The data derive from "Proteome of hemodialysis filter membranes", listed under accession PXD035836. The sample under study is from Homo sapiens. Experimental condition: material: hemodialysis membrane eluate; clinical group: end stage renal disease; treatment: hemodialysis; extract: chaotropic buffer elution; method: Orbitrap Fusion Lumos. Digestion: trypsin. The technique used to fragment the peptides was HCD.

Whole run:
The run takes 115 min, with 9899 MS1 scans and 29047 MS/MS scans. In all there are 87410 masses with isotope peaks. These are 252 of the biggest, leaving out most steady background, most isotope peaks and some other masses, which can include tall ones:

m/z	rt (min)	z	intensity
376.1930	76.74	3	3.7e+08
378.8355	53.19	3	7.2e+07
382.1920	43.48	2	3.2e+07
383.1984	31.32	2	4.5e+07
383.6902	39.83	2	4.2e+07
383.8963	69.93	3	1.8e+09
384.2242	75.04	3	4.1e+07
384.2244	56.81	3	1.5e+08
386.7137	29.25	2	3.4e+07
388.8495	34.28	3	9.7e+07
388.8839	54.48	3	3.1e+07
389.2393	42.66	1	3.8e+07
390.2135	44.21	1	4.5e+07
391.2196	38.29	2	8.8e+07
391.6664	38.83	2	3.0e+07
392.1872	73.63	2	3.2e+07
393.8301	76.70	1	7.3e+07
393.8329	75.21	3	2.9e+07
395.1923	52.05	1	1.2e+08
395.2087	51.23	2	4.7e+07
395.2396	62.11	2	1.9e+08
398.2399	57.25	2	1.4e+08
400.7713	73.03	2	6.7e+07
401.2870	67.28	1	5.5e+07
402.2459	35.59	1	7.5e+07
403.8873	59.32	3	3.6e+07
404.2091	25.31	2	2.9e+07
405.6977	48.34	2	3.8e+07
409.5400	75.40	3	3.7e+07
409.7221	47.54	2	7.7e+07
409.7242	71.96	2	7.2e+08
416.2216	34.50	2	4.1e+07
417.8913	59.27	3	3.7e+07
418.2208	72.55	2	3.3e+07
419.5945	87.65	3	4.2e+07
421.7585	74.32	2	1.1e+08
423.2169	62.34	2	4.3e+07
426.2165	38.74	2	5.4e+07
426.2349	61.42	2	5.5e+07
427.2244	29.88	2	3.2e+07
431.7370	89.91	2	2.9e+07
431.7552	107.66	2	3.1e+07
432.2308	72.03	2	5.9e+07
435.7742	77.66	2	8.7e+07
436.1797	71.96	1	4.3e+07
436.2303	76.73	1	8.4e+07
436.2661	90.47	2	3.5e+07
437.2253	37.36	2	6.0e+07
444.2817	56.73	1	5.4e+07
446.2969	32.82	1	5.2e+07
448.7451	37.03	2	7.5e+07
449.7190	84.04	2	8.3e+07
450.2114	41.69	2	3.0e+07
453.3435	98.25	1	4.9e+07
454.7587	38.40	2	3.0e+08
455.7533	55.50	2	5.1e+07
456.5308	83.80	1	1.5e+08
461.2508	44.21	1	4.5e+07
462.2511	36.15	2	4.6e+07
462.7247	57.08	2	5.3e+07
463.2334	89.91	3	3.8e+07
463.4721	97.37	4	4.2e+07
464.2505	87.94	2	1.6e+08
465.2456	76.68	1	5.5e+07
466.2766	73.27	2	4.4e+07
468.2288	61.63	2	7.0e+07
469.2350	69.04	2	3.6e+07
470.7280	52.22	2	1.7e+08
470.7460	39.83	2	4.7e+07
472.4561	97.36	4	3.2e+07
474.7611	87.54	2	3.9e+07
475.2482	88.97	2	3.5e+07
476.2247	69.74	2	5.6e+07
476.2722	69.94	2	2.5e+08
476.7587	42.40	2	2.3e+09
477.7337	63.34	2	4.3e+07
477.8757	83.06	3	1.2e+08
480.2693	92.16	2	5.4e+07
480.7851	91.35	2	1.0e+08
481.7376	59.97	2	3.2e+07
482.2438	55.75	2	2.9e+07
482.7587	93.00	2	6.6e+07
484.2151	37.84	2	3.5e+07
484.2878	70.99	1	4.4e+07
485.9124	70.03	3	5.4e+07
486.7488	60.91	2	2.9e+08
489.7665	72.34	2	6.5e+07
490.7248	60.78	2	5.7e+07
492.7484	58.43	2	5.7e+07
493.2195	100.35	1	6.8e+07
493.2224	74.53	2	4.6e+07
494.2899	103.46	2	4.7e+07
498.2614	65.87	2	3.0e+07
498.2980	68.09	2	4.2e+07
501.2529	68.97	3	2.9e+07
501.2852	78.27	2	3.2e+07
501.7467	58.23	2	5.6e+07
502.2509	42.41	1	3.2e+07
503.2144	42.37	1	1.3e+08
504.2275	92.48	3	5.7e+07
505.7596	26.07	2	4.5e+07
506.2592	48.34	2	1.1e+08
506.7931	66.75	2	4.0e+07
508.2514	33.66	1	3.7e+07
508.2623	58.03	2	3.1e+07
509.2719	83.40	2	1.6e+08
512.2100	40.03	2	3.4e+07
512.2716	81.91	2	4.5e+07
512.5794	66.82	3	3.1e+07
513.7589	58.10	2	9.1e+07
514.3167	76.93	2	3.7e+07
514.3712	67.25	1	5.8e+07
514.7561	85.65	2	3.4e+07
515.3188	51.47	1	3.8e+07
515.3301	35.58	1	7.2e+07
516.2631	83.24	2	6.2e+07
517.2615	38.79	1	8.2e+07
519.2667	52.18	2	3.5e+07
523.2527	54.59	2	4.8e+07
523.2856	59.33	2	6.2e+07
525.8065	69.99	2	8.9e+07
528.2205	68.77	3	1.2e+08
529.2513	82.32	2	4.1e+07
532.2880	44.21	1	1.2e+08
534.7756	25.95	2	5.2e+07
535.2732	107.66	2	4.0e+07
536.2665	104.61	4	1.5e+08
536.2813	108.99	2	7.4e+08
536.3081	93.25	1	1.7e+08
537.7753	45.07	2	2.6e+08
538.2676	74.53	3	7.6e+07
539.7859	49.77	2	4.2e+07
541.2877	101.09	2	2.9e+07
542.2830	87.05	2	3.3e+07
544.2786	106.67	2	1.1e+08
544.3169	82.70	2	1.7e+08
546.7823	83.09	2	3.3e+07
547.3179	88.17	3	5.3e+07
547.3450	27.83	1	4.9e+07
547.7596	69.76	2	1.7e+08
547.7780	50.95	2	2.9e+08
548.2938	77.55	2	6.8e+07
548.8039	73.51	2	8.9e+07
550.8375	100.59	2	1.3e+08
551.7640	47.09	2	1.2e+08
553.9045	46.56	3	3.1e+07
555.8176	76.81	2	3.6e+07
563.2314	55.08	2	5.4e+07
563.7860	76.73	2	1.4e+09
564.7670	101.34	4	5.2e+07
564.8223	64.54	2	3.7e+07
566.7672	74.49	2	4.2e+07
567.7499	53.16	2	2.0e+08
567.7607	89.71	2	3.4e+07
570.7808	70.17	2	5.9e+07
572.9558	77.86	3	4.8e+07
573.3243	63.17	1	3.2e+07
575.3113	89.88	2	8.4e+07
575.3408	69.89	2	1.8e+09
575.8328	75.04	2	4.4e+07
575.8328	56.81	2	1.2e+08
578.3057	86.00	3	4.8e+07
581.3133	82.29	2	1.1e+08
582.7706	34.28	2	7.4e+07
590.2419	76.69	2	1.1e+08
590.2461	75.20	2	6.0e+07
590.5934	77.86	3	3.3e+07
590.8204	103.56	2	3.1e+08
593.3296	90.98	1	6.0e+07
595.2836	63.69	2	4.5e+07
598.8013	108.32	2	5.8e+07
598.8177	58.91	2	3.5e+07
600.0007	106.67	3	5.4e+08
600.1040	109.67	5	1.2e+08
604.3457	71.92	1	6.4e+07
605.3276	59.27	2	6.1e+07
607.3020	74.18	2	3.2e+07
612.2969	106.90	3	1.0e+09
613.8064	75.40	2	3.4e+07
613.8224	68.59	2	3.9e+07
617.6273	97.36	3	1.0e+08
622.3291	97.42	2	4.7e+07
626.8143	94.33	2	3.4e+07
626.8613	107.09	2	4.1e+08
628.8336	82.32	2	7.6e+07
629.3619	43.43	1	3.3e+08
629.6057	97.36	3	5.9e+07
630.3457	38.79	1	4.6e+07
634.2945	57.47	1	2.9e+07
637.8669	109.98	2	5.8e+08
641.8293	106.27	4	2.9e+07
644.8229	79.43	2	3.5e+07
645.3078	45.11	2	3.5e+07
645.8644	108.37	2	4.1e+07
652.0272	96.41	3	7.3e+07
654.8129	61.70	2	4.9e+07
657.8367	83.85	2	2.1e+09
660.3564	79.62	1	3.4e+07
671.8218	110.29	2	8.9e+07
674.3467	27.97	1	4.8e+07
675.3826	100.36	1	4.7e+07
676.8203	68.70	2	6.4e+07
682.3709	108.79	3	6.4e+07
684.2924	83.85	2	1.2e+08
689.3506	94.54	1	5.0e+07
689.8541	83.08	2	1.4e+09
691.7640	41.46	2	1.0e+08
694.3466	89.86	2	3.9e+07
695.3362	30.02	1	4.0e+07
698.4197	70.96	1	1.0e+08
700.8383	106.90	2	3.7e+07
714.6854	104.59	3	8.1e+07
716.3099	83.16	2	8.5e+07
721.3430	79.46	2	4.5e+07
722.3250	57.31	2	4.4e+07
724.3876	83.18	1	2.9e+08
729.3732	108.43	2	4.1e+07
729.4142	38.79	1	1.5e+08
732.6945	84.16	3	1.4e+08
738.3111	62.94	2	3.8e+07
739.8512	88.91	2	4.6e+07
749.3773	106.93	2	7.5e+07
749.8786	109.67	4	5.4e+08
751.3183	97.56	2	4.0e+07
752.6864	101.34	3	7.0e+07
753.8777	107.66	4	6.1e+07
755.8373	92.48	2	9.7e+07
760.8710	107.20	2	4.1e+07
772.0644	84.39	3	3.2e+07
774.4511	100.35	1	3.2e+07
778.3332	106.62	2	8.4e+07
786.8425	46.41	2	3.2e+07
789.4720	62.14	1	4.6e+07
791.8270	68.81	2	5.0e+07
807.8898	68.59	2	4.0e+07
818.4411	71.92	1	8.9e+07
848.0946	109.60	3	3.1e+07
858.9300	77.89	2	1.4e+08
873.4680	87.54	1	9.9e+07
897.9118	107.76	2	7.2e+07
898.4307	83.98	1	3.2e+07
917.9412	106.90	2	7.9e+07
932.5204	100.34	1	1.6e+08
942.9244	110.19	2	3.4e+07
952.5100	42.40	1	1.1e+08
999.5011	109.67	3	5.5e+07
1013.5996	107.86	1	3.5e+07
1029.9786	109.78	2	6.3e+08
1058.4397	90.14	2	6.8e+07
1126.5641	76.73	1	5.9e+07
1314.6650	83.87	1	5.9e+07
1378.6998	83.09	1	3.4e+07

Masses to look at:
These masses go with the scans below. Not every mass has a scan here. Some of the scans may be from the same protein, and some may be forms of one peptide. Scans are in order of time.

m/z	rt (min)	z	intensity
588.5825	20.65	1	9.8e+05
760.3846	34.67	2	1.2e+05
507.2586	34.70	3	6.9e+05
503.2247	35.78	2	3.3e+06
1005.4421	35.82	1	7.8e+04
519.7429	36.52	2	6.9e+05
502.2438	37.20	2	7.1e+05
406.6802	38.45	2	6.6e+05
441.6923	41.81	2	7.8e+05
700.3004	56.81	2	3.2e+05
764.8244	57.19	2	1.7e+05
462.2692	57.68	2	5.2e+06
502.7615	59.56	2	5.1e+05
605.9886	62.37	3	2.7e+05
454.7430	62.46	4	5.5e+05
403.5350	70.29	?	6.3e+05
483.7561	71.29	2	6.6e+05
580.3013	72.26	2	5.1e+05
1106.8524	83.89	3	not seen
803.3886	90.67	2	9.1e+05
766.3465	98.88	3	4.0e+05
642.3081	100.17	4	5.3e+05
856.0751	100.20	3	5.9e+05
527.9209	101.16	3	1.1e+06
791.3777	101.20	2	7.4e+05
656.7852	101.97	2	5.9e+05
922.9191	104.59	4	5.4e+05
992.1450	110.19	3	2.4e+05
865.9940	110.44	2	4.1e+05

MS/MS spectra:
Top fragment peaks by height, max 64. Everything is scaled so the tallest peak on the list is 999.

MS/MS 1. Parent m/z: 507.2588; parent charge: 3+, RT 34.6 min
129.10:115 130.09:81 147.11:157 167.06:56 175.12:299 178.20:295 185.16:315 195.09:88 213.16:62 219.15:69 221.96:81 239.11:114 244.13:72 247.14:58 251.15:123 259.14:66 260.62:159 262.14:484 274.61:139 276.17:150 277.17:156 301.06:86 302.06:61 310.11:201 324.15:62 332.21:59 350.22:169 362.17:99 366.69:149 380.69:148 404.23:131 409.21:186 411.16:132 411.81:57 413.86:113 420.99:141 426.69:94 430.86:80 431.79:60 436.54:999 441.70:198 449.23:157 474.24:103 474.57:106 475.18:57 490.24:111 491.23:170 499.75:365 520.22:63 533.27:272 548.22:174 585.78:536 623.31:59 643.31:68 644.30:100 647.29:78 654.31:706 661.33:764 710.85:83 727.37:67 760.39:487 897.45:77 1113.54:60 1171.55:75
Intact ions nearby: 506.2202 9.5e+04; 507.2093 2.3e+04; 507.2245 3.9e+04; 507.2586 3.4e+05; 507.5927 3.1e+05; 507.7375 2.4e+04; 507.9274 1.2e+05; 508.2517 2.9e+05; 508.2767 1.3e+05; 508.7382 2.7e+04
First choice: VLHGDTHVQEQTR
Confidence: 99%
Lower-ranked matches: none
Source protein: Integrin alpha-IIb (ITGA2B, P08514)
Peak identities:
175.12 y1
276.17 y2
404.23 y3
533.27 y4
661.33 y5
760.39 y6
897.45 y7
449.23 y7++
499.75 y8++
585.78 y10++
654.31 y11++
436.54 y11+++
710.85 y12++
474.24 y12+++
213.16 b2
350.22 b3
623.31 b6
380.69 b7++
259.14 y2-NH3
643.31 y5-H2O
644.30 y5-NH3
332.21 b3-H2O
185.16 a2
195.09 internal HG
239.11 internal TH
251.15 internal LH
310.11 internal HGD
411.16 internal HGDT
474.57 y12+++ iso1

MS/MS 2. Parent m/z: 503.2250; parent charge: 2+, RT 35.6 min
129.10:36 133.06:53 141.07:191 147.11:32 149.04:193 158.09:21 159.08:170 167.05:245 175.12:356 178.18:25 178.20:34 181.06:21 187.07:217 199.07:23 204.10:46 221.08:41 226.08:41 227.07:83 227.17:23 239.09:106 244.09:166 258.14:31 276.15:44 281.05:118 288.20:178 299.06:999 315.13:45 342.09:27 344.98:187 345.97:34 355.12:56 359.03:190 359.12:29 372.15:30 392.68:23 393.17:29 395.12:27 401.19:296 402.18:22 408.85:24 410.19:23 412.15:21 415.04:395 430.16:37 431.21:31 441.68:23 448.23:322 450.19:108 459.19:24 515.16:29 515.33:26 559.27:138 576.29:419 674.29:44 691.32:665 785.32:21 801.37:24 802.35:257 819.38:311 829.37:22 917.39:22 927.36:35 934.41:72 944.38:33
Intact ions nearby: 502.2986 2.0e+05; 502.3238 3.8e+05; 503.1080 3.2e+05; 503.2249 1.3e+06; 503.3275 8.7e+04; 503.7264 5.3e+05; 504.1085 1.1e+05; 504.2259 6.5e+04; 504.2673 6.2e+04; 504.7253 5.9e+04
First choice: ADQDQC[Carbamidomethyl]IR
Confidence: 99%
Lower-ranked matches: none
Source protein: Haptoglobin (HP, P00738)
Peak identities:
175.12 y1
288.20 y2
448.23 y3
576.29 y4
691.32 y5
819.38 y6
410.19 y6++
934.41 y7
187.07 b2
315.13 b3
430.16 b4
158.09 y1-NH3
431.21 y3-NH3
559.27 y4-NH3
674.29 y5-NH3
801.37 y6-H2O
802.35 y6-NH3
401.19 y6-H2O++
459.19 y7-NH3++
412.15 b4-H2O
159.08 a2
244.09 internal DQ
359.12 internal DQD
372.15 internal QDQ
402.18 internal QC[Carbamidomethyl]I

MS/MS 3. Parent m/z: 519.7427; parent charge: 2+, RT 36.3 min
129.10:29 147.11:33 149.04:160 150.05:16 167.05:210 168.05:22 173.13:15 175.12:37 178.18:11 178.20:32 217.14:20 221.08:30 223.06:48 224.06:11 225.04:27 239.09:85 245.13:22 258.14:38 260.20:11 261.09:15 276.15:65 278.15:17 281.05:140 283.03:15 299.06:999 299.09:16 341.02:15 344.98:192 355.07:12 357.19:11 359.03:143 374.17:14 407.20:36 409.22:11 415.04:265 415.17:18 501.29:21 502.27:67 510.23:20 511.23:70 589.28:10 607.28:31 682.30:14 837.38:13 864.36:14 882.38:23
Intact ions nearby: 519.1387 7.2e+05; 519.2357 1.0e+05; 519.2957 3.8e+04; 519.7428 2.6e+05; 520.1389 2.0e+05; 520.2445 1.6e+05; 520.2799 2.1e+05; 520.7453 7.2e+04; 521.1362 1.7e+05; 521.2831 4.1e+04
First choice: RAEYSPC[Carbamidomethyl]R
Confidence: 90%
Lower-ranked matches: none
Source protein: Integrin alpha-IIb (ITGA2B, P08514)
Peak identities:
175.12 y1
682.30 y5
882.38 y7
357.19 b3
607.28 b5
864.36 b7
415.17 y3-NH3
511.23 prec-NH3++

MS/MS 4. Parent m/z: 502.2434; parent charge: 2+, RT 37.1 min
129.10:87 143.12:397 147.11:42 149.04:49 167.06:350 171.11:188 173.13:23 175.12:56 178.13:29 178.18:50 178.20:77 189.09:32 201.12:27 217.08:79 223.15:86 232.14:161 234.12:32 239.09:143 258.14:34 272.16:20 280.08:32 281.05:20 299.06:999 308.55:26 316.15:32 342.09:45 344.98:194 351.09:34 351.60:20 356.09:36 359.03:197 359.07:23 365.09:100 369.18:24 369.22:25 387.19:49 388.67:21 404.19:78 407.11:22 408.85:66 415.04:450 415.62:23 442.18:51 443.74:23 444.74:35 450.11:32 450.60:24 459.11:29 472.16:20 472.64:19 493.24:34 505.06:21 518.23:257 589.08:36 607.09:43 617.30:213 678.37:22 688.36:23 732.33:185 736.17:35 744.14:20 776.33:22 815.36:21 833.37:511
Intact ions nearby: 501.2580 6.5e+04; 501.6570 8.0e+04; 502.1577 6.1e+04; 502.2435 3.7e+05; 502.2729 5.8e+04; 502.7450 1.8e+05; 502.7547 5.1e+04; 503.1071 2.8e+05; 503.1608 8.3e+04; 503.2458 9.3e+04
First choice: AVTDVNGDGR
Confidence: 99%
Lower-ranked matches: none
Source protein: Integrin alpha-IIb (ITGA2B, P08514)
Peak identities:
175.12 y1
232.14 y2
404.19 y4
518.23 y5
617.30 y6
732.33 y7
833.37 y8
171.11 b2
272.16 b3
387.19 b4
815.36 y8-H2O
369.18 b4-H2O
143.12 a2
316.15 internal VTD

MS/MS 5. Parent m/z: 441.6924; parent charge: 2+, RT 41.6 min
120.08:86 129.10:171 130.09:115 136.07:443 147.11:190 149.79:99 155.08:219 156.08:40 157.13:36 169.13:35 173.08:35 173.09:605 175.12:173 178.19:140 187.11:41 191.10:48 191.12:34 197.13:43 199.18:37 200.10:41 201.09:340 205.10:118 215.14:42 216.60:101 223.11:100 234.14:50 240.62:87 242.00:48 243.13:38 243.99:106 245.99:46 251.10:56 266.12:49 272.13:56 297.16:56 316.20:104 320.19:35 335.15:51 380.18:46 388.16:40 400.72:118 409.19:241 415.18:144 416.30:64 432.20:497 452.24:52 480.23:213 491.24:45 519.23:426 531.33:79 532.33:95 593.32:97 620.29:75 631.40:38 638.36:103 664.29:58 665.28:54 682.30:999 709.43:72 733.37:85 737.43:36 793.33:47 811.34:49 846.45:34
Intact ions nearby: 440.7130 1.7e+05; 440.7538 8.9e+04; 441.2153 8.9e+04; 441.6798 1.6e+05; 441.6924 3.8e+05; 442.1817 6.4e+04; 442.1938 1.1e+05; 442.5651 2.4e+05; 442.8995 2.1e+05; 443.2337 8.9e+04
Compared with scan 3, this peptide measures about 156.10 Da lighter. Shared peaks include that scan's y1 and y5. Shifted by that mass: that scan's b3 to 201.09 (b2 here).
First choice: AEYSPC[Carbamidomethyl]R
Confidence: 99%
Lower-ranked matches: none
Source protein: Integrin alpha-IIb (ITGA2B, P08514)
Peak identities:
175.12 y1
335.15 y2
432.20 y3
519.23 y4
682.30 y5
811.34 y6
201.09 b2
415.18 y3-NH3
664.29 y5-H2O
793.33 y6-H2O
173.09 a2
223.11 internal YS-CO
251.10 internal YS
136.07 immonium Y
Apparently also in the isolation window: RDHALLEEQSK, 3+, precursor 442.57. Ions: y1 147.11, y2 234.14, b2 272.13, b3 409.19, b4 480.23, y4 491.24, b5 593.32, y5 620.29, y6 733.37, y7 846.45

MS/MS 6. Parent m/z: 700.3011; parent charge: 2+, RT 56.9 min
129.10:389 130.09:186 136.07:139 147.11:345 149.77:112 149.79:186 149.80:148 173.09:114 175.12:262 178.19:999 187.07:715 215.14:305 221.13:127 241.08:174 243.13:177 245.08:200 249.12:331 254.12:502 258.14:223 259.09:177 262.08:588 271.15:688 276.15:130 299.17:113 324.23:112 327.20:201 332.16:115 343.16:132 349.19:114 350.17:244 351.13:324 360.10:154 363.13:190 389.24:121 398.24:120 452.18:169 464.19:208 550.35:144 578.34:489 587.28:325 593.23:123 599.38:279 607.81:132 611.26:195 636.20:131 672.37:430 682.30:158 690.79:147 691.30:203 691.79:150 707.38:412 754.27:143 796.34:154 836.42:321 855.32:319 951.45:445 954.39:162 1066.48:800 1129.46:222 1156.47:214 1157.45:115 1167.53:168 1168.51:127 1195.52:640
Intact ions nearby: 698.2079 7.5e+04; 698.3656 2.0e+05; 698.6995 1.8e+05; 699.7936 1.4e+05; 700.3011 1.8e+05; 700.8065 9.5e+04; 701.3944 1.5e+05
First choice: NRPPLEEDDEEG
Confidence: 99%
Lower-ranked matches: none
Source protein: Integrin alpha-IIb (ITGA2B, P08514)
Peak identities:
1129.46 y10
271.15 b2
578.34 b5
707.38 b6
836.42 b7
951.45 b8
1066.48 b9
1195.52 b10
187.07 y2-H2O
254.12 b2-NH3
550.35 a5
1167.53 a10
691.79 prec-NH3++
360.10 internal EDD

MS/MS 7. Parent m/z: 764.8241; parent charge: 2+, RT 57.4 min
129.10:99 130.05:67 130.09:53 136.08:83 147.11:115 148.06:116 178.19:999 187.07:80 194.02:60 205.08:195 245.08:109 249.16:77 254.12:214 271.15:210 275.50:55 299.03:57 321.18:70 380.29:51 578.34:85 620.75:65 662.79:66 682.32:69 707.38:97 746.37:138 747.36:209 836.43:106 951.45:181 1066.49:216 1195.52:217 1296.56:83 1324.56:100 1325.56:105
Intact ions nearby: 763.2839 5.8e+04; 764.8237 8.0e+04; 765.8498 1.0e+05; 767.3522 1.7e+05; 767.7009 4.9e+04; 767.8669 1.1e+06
Against scan 6, the neutral mass is about 129.05 Da heavier. Shared peaks include scan 6's b2, b5, b6, b7, b8, b9 and b10.
First choice: NRPPLEEDDEEGE
Confidence: 99%
Lower-ranked matches: none
Source protein: Integrin alpha-IIb (ITGA2B, P08514)
Peak identities:
148.06 y1
205.08 y2
271.15 b2
578.34 b5
707.38 b6
836.43 b7
951.45 b8
1066.49 b9
1195.52 b10
1324.56 b11
662.79 b11++
130.05 y1-H2O
187.07 y2-H2O
254.12 b2-NH3
1296.56 a11
245.08 internal ED
1325.56 b11 iso1

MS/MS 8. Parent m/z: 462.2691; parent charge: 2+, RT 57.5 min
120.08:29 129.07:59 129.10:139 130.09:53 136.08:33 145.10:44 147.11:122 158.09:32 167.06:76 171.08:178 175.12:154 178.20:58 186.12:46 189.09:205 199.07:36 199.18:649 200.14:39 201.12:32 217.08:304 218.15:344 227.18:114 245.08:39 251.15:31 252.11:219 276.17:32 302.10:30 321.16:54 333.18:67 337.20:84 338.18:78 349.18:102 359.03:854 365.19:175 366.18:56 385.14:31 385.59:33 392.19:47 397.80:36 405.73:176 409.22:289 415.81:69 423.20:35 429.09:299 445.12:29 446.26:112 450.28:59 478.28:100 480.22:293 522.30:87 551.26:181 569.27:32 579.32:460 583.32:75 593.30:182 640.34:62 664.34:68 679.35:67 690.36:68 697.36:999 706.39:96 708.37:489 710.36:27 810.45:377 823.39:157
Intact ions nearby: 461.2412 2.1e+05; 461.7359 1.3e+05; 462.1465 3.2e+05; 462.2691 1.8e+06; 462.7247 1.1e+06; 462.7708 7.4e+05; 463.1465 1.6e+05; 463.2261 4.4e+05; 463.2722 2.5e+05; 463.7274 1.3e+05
First choice: ILGGHLDAK
Confidence: 99%
Lower-ranked matches: none
Source protein: Haptoglobin (HP, P00738) (or a close relative)
Peak identities:
147.11 y1
218.15 y2
333.18 y3
446.26 y4
583.32 y5
640.34 y6
697.36 y7
349.18 y7++
810.45 y8
405.73 y8++
227.18 b2
478.28 b5
706.39 b7
129.10 y1-H2O
130.09 y1-NH3
200.14 y2-H2O
201.12 y2-NH3
679.35 y7-H2O
199.18 a2
450.28 a5
252.11 internal GGH
365.19 internal LGGH
423.20 internal GHLD

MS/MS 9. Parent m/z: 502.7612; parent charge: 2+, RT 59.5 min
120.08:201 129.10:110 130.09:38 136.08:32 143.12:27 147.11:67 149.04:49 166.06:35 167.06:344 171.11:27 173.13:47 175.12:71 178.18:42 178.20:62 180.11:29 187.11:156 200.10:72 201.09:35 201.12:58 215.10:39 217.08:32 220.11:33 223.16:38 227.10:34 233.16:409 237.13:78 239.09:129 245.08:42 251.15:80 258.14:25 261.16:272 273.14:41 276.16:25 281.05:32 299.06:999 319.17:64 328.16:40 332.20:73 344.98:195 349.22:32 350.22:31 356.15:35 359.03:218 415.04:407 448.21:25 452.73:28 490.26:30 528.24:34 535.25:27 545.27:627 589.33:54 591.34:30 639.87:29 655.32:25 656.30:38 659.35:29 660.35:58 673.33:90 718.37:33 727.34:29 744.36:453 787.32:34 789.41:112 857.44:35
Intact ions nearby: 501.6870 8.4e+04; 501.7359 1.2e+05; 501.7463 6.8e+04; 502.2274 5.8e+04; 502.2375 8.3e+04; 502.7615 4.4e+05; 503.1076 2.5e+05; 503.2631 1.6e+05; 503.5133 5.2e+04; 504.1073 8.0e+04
First choice: FLAQPESGR
Confidence: 99%
Lower-ranked matches: none
Source protein: Integrin alpha-IIb (ITGA2B, P08514)
Peak identities:
175.12 y1
319.17 y3
448.21 y4
545.27 y5
273.14 y5++
673.33 y6
744.36 y7
261.16 b2
332.20 b3
528.24 y5-NH3
655.32 y6-H2O
656.30 y6-NH3
328.16 y6-H2O++
727.34 y7-NH3
233.16 a2
120.08 immonium F

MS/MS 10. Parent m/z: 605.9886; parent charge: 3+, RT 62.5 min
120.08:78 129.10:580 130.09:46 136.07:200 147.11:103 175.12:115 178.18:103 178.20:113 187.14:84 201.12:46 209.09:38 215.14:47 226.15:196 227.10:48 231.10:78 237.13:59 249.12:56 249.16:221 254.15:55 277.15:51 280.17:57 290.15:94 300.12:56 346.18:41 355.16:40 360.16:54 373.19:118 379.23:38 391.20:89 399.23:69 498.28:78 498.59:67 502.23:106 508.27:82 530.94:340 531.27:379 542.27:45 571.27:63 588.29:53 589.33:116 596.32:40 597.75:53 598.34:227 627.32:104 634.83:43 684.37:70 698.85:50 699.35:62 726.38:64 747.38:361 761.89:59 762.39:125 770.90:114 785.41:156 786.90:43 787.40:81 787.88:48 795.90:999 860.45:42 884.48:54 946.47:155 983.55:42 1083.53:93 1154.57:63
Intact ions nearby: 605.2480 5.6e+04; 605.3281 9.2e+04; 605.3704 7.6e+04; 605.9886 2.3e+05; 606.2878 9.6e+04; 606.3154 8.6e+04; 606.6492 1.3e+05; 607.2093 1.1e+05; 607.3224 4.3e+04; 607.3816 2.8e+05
First choice: PKPPEIAHGYVEHSVR
Confidence: 99%
Lower-ranked matches: none
Source protein: Haptoglobin (HP, P00738)
Peak identities:
175.12 y1
498.28 y4
627.32 y5
726.38 y6
946.47 y8
1083.53 y9
542.27 y9++
1154.57 y10
698.85 y12++
747.38 y13++
498.59 y13+++
795.90 y14++
530.94 y14+++
226.15 b2
786.90 y14-H2O++
508.27 internal PPEIA
136.07 immonium Y
531.27 y14+++ iso1
699.35 y12++ iso1
787.40 y14-H2O++ iso1

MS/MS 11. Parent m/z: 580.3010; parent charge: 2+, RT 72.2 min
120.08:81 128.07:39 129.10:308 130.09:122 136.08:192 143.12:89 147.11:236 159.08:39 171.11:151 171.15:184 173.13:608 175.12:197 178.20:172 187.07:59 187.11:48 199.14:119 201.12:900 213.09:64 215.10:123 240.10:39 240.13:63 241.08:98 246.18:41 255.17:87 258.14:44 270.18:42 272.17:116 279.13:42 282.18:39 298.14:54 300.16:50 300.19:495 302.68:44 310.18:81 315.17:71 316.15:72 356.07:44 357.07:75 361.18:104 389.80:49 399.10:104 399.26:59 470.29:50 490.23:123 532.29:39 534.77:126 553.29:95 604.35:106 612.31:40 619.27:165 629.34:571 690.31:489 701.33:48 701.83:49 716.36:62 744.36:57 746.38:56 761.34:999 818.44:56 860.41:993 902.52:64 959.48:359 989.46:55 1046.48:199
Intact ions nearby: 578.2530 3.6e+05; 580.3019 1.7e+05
First choice: SLVVAAEEGER
Confidence: 99%
Lower-ranked matches: none
Source protein: Integrin alpha-IIb (ITGA2B, P08514)
Peak identities:
175.12 y1
361.18 y3
490.23 y4
619.27 y5
690.31 y6
761.34 y7
860.41 y8
959.48 y9
201.12 b2
300.19 b3
399.26 b4
470.29 b5
282.18 b3-H2O
173.13 a2
143.12 internal VA-CO
159.08 internal EG-CO
171.11 internal VA
171.15 internal VV-CO
187.07 internal EG
199.14 internal VV
270.18 internal VVA

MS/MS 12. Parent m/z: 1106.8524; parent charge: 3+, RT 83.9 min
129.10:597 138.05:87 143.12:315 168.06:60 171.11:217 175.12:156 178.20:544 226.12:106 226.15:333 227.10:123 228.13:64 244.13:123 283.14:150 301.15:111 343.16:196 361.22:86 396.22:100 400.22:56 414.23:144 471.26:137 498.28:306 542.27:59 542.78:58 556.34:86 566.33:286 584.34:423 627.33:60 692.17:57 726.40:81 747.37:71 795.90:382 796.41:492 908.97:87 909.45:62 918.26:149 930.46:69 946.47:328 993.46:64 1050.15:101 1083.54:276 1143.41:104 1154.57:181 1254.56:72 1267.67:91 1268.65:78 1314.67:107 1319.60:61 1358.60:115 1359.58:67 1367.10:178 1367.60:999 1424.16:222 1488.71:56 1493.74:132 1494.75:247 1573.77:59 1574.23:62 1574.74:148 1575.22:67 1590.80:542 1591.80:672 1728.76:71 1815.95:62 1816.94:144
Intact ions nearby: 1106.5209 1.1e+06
Against scan 10, the neutral mass is about 1502.59 Da heavier. The peaks in common include that scan's y5, y6, y8, y9, y9++, y10, y13++ and y14++. Moved by the same mass: that scan's b2 to 1728.76 (b17 here).
First choice: AVGDKLPECEADDGCPKPPEIAHGYVEHSVR
Confidence: 99%
Lower-ranked matches: none
Source protein: Haptoglobin (HP, P00738)
Peak identities:
175.12 y1
361.22 y3
498.28 y4
627.33 y5
726.40 y6
946.47 y8
1083.54 y9
542.27 y9++
1154.57 y10
1267.67 y11
1493.74 y13
747.37 y13++
1590.80 y14
795.90 y14++
1815.95 y16
1319.60 y24++
1488.71 y27++
1574.74 y29++
1050.15 y29+++
171.11 b2
228.13 b3
343.16 b4
471.26 b5
584.34 b6
1728.76 b17
1573.77 y14-NH3
1359.58 y25-NH3++
566.33 b6-H2O
143.12 a2
226.15 internal PK
227.10 internal PE
244.13 internal DK
301.15 internal GDK
400.22 internal VGDK
414.23 internal GDKL
796.41 y14++ iso1
1591.80 y14 iso1

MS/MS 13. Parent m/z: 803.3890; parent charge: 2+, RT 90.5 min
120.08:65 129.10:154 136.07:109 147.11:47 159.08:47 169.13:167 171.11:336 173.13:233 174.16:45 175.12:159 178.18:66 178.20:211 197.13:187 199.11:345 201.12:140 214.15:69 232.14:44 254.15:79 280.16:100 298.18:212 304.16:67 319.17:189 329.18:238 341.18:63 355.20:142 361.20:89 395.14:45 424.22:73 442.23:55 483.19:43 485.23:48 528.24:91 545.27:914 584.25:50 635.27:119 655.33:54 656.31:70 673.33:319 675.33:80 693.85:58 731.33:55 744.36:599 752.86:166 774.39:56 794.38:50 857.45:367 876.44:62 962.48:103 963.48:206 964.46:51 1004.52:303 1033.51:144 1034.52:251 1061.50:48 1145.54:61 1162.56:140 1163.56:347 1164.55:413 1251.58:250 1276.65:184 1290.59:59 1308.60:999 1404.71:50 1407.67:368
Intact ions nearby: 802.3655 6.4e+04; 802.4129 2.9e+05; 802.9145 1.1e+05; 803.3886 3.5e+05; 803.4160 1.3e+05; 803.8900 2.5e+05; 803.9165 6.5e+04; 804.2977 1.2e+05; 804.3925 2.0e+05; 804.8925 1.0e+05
Compared with scan 9, the neutral mass is about 601.26 Da heavier. The peaks in common include that scan's y1, y3, y5, y6 and y7.
First choice: TPVGSC[Carbamidomethyl]FLAQPESGR
Confidence: 99%
Lower-ranked matches: none
Source protein: Integrin alpha-IIb (ITGA2B, P08514)
Peak identities:
175.12 y1
232.14 y2
319.17 y3
545.27 y5
673.33 y6
744.36 y7
857.45 y8
1004.52 y9
1164.55 y10
1251.58 y11
1308.60 y12
1407.67 y13
752.86 y14++
199.11 b2
298.18 b3
355.20 b4
442.23 b5
1061.50 b10
528.24 y5-NH3
1290.59 y12-H2O
280.16 b3-H2O
424.22 b5-H2O
584.25 b6-H2O
171.11 a2
1033.51 a10
794.38 prec-H2O++
169.13 internal PV-CO
197.13 internal PV
254.15 internal PVG
341.18 internal PVGS
395.14 internal SC[Carbamidomethyl]F
120.08 immonium F

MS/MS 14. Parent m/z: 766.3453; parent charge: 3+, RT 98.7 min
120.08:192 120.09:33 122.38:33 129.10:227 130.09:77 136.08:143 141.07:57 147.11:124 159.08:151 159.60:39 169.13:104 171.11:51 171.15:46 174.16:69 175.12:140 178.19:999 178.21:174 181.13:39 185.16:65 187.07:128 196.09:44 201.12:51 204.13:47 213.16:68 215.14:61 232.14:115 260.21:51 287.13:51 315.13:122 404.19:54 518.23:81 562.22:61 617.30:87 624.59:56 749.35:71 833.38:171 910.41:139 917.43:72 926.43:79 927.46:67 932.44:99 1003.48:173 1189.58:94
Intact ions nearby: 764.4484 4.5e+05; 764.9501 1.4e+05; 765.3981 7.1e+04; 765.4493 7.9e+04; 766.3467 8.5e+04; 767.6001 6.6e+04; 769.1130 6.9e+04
Relative to scan 4, this peptide measures about 1293.54 Da heavier. The peaks in common include that scan's y1, y2, y4, y5, y6 and y8.
First choice: GEQMASYFGHSVAVTDVNGDGR
Confidence: 99%
Lower-ranked matches: none
Source protein: Integrin alpha-IIb (ITGA2B, P08514)
Peak identities:
175.12 y1
232.14 y2
404.19 y4
518.23 y5
617.30 y6
833.38 y8
932.44 y9
1003.48 y10
1189.58 y12
926.43 y18++
187.07 b2
315.13 b3
917.43 y18-H2O++
159.08 a2
287.13 a3
171.11 internal VA
201.12 internal VT
120.08 immonium F
136.08 immonium Y

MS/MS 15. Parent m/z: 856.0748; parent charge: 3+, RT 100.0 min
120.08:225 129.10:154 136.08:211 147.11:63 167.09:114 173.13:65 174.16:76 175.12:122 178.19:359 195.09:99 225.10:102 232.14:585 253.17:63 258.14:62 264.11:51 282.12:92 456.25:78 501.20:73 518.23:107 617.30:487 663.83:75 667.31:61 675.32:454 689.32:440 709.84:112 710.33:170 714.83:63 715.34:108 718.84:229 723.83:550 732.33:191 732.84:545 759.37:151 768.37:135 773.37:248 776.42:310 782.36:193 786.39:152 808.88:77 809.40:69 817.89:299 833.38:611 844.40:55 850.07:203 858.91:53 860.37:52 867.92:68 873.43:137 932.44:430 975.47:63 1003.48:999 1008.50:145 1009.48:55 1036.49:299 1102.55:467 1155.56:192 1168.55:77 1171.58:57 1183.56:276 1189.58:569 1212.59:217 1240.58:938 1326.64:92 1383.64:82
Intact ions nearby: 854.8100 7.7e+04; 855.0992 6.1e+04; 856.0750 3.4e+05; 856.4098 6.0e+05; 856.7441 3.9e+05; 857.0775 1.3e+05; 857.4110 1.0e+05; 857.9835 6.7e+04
Compared with scan 14, the neutral mass is about 269.19 Da heavier. Shared peaks include that scan's y1, y2, y5, y6, y8, y9, y10 and y12. Moved by the same mass: scan 14's b2 to 456.25 (b4 here).
First choice: LRGEQMASYFGHSVAVTDVNGDGR
Confidence: 99%
Lower-ranked matches: none
Source protein: Integrin alpha-IIb (ITGA2B, P08514)
Peak identities:
175.12 y1
232.14 y2
518.23 y5
617.30 y6
732.33 y7
833.38 y8
932.44 y9
1003.48 y10
1102.55 y11
1189.58 y12
1326.64 y13
663.83 y13++
1383.64 y14
456.25 b4
786.39 b7
873.43 b8
1036.49 b9
1183.56 b10
1240.58 b11
689.32 b12++
732.84 b13++
782.36 b14++
817.89 b15++
975.47 b18++
501.20 y5-NH3
1171.58 y12-H2O
253.17 b2-NH3
768.37 b7-H2O
723.83 b13-H2O++
773.37 b14-H2O++
808.88 b15-H2O++
858.91 b16-NH3++
1008.50 a9
1155.56 a10
1212.59 a11
850.07 prec-H2O+++
167.09 internal GH-CO
195.09 internal GH
225.10 internal HS
258.14 internal SVA
264.11 internal GHS-H2O
282.12 internal GHS
120.08 immonium F
136.08 immonium Y

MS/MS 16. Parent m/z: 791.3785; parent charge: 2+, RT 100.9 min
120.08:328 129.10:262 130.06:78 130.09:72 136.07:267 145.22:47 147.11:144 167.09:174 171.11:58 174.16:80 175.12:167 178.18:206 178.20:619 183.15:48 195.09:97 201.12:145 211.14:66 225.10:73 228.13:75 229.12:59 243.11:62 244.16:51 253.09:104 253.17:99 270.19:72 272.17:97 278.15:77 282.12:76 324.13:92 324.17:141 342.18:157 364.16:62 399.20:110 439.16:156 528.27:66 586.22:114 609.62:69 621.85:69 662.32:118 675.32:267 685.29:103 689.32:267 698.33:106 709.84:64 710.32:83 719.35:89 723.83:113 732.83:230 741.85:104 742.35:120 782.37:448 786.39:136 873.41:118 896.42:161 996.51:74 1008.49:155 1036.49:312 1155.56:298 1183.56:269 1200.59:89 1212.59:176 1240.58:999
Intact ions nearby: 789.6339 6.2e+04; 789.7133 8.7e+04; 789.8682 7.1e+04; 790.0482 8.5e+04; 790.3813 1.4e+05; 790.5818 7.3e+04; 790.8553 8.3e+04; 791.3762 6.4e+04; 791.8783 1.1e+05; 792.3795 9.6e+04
Compared with scan 15, this peptide measures about 984.46 Da lighter. Shared peaks include scan 15's b7, b8, b9, b10, b11, b12++ and b13++. Moved by the same mass: that scan's y13 to 342.18 (y3 here).
First choice: LRGEQMASYFGHSV
Confidence: 99%
Lower-ranked matches: none
Source protein: Integrin alpha-IIb (ITGA2B, P08514)
Peak identities:
342.18 y3
399.20 y4
270.19 b2
786.39 b7
873.41 b8
1036.49 b9
1183.56 b10
1240.58 b11
689.32 b12++
732.83 b13++
324.17 y3-H2O
528.27 y5-H2O
253.17 b2-NH3
698.33 b6-NH3
723.83 b13-H2O++
1008.49 a9
1155.56 a10
1212.59 a11
782.37 prec-H2O++
167.09 internal GH-CO
195.09 internal GH
225.10 internal HS
282.12 internal GHS
120.08 immonium F
136.07 immonium Y

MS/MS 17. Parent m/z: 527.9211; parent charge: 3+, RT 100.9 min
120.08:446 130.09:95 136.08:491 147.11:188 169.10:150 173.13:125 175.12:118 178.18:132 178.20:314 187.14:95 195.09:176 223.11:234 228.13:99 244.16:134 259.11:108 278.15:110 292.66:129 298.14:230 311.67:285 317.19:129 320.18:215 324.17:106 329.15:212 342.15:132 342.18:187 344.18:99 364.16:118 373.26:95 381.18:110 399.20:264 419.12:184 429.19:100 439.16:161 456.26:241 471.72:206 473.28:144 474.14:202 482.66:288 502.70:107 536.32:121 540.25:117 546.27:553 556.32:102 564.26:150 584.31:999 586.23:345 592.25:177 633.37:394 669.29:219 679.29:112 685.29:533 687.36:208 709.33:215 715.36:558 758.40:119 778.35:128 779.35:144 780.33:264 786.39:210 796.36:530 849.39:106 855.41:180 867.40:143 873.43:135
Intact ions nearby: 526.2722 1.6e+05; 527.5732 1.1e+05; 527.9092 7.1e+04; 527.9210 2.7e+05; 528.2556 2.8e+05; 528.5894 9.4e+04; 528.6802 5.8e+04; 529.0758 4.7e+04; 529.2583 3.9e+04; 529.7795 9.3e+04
Same neutral mass as scan 16, in a different charge state and at about the same time. Recurring here: that scan's b7, b8, y3 and y4.
First choice: LRGEQMASYFGHSV
Confidence: 99%
Lower-ranked matches: none
Source protein: Integrin alpha-IIb (ITGA2B, P08514)
Peak identities:
342.18 y3
399.20 y4
546.27 y5
709.33 y6
796.36 y7
867.40 y8
456.26 b4
584.31 b5
292.66 b5++
715.36 b6
786.39 b7
873.43 b8
324.17 y3-H2O
381.18 y4-H2O
778.35 y7-H2O
849.39 y8-H2O
855.41 b8-H2O
556.32 a5
687.36 a6
758.40 a7
195.09 internal GH
429.19 internal FGHS
120.08 immonium F
136.08 immonium Y

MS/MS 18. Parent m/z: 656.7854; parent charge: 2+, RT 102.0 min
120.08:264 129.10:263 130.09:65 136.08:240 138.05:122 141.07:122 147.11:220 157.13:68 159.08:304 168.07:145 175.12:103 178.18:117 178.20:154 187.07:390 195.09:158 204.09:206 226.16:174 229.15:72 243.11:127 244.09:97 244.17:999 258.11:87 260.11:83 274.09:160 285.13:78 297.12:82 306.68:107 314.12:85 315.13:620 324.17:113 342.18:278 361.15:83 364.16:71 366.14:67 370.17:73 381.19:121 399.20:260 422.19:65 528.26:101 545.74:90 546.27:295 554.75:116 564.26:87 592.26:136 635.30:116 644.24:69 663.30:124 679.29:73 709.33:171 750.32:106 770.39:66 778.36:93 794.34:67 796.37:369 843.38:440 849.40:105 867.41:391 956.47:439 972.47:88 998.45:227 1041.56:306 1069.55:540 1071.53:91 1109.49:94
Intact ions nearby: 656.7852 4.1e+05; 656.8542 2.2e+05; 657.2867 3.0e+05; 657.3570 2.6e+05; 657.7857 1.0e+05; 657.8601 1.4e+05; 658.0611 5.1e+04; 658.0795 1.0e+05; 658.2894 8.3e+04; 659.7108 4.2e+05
Compared with scan 17, the neutral mass is about 269.19 Da lighter. The peaks in common include scan 17's y3, y4, y5, y6, y7 and y8. Shifted by that mass: scan 17's b4 to 187.07 (b2 here), b5 to 315.13 (b3 here).
First choice: GEQMASYFGHSV
Confidence: 99%
Lower-ranked matches: none
Source protein: Integrin alpha-IIb (ITGA2B, P08514)
Peak identities:
342.18 y3
399.20 y4
546.27 y5
709.33 y6
796.37 y7
867.41 y8
998.45 y9
187.07 b2
315.13 b3
324.17 y3-H2O
381.19 y4-H2O
528.26 y5-H2O
778.36 y7-H2O
849.40 y8-H2O
1109.49 y10-NH3
554.75 y10-H2O++
297.12 b3-H2O
159.08 a2
120.08 immonium F
136.08 immonium Y

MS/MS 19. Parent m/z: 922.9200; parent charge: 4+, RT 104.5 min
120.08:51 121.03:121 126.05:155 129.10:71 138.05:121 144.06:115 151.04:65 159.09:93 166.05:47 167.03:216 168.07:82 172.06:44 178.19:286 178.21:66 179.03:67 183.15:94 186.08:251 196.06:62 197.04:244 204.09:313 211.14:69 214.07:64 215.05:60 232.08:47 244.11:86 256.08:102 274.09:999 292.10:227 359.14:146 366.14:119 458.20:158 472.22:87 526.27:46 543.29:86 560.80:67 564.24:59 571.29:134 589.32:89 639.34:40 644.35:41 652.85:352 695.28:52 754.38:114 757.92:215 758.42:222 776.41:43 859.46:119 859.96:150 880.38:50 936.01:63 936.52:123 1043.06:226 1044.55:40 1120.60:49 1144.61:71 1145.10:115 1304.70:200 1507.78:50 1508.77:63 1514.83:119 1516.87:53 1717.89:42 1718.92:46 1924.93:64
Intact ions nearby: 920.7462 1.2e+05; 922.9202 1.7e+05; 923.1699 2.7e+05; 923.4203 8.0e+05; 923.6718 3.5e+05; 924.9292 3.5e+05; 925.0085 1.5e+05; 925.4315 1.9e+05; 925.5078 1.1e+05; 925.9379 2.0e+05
First choice: not identified

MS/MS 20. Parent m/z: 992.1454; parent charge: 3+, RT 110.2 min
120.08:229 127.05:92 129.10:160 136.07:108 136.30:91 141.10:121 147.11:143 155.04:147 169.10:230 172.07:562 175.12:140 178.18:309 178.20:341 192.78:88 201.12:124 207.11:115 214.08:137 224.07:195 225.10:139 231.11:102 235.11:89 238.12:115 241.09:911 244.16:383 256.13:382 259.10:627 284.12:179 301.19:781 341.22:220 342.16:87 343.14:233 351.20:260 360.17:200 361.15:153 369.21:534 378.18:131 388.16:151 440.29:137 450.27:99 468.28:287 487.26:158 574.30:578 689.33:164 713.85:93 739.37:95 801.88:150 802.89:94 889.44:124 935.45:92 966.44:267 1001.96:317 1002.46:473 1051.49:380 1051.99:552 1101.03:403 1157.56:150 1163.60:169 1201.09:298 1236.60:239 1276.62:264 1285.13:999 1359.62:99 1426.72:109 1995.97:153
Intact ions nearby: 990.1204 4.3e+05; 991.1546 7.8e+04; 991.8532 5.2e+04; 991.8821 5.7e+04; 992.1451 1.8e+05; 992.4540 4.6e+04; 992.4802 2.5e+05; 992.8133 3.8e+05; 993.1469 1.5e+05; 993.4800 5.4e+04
First choice: GNSFPASLVVAAEEGEREQNSLDSWGPK
Confidence: 99%
Lower-ranked matches: none
Source protein: Integrin alpha-IIb (ITGA2B, P08514)
Peak identities:
147.11 y1
244.16 y2
301.19 y3
487.26 y4
574.30 y5
689.33 y6
889.44 y8
801.88 y14++
966.44 y17++
1001.96 y18++
1051.49 y19++
1101.03 y20++
1157.56 y21++
1201.09 y22++
1236.60 y23++
1285.13 y24++
172.07 b2
259.10 b3
129.10 y1-H2O
1276.62 y24-NH3++
155.04 b2-NH3
241.09 b3-H2O
388.16 b4-H2O
231.11 a3
141.10 internal PA-CO
169.10 internal PA
201.12 internal SL
207.11 internal SF-CO
235.11 internal SF
238.12 internal PAS-H2O
256.13 internal PAS
341.22 internal VVAA
369.21 internal PASL
468.28 internal PASLV
120.08 immonium F
1002.46 y18++ iso1
1051.99 y19++ iso1

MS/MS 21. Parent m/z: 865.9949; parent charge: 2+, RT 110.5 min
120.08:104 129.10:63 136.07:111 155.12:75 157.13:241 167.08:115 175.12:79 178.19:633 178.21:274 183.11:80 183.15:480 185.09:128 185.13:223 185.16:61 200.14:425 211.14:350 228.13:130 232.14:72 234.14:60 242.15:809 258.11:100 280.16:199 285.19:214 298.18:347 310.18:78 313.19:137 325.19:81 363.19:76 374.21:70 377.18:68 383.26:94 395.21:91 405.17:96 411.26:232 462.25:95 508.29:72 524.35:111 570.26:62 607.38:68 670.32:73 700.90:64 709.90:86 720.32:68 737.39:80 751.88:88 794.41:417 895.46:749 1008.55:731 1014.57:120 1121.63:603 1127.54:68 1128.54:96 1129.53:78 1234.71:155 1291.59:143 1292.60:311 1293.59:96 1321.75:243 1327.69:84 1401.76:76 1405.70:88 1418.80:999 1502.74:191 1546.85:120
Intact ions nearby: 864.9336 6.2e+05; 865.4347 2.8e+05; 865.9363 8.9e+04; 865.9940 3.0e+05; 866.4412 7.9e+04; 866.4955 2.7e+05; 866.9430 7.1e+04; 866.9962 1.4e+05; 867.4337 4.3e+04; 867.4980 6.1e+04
First choice: ALGAPSLLLTGTQLYGR
Confidence: 99%
Lower-ranked matches: none
Source protein: Integrin alpha-IIb (ITGA2B, P08514)
Peak identities:
175.12 y1
232.14 y2
395.21 y3
508.29 y4
737.39 y6
794.41 y7
895.46 y8
1008.55 y9
1121.63 y10
1234.71 y11
1321.75 y12
1418.80 y13
709.90 y13++
1546.85 y15
185.13 b2
242.15 b3
313.19 b4
1401.76 y13-NH3
700.90 y13-H2O++
157.13 a2
285.19 a4
167.08 internal PS-H2O
185.09 internal PS
280.16 internal PSL-H2O
298.18 internal PSL
411.26 internal PSLL
524.35 internal PSLLL
136.07 immonium Y

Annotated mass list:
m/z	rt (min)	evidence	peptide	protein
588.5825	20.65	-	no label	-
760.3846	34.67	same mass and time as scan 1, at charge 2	VLHGDTHVQEQTR	ITGA2B
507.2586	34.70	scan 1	VLHGDTHVQEQTR	ITGA2B
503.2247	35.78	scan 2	ADQDQC[Carbamidomethyl]IR	HP
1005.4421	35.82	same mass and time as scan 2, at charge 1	ADQDQC[Carbamidomethyl]IR	HP
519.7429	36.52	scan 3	RAEYSPC[Carbamidomethyl]R	ITGA2B
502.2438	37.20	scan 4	AVTDVNGDGR	ITGA2B
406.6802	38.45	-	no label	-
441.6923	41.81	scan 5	AEYSPC[Carbamidomethyl]R	ITGA2B
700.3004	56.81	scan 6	NRPPLEEDDEEG	ITGA2B
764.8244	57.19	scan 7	NRPPLEEDDEEGE	ITGA2B
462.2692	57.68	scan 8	ILGGHLDAK	HP (or a close relative)
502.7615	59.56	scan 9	FLAQPESGR	ITGA2B
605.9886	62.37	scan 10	PKPPEIAHGYVEHSVR	HP
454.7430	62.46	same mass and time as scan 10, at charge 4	PKPPEIAHGYVEHSVR	HP
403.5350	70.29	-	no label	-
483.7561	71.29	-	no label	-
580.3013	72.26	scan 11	SLVVAAEEGER	ITGA2B
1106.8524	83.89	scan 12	AVGDKLPECEADDGCPKPPEIAHGYVEHSVR	HP
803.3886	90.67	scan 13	TPVGSC[Carbamidomethyl]FLAQPESGR	ITGA2B
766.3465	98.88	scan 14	GEQMASYFGHSVAVTDVNGDGR	ITGA2B
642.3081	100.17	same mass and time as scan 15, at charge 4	LRGEQMASYFGHSVAVTDVNGDGR	ITGA2B
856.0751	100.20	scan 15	LRGEQMASYFGHSVAVTDVNGDGR	ITGA2B
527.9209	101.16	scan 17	LRGEQMASYFGHSV	ITGA2B
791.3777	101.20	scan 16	LRGEQMASYFGHSV	ITGA2B
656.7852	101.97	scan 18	GEQMASYFGHSV	ITGA2B
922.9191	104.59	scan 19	no label	-
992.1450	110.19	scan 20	GNSFPASLVVAAEEGEREQNSLDSWGPK	ITGA2B
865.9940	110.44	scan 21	ALGAPSLLLTGTQLYGR	ITGA2B

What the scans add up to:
- Scans 1, 3, 4, 5, 6, 7, 9, 11, 13, 14, 15, 16, 17, 18, 20 and 21: 15 peptides of Integrin alpha-IIb (ITGA2B, P08514). These scans cover residues 156-178, 311-334, 370-386, 616-628, 783-810 and 1027-1039 of its 1039 residues.
- Scans 2, 8, 10 and 12: 4 peptides of Haptoglobin (HP, P00738). These scans cover residues 34-49, 78-108, 162-170 and 304-311 of its 406 residues. 1 of the peptides could also come from a close relative.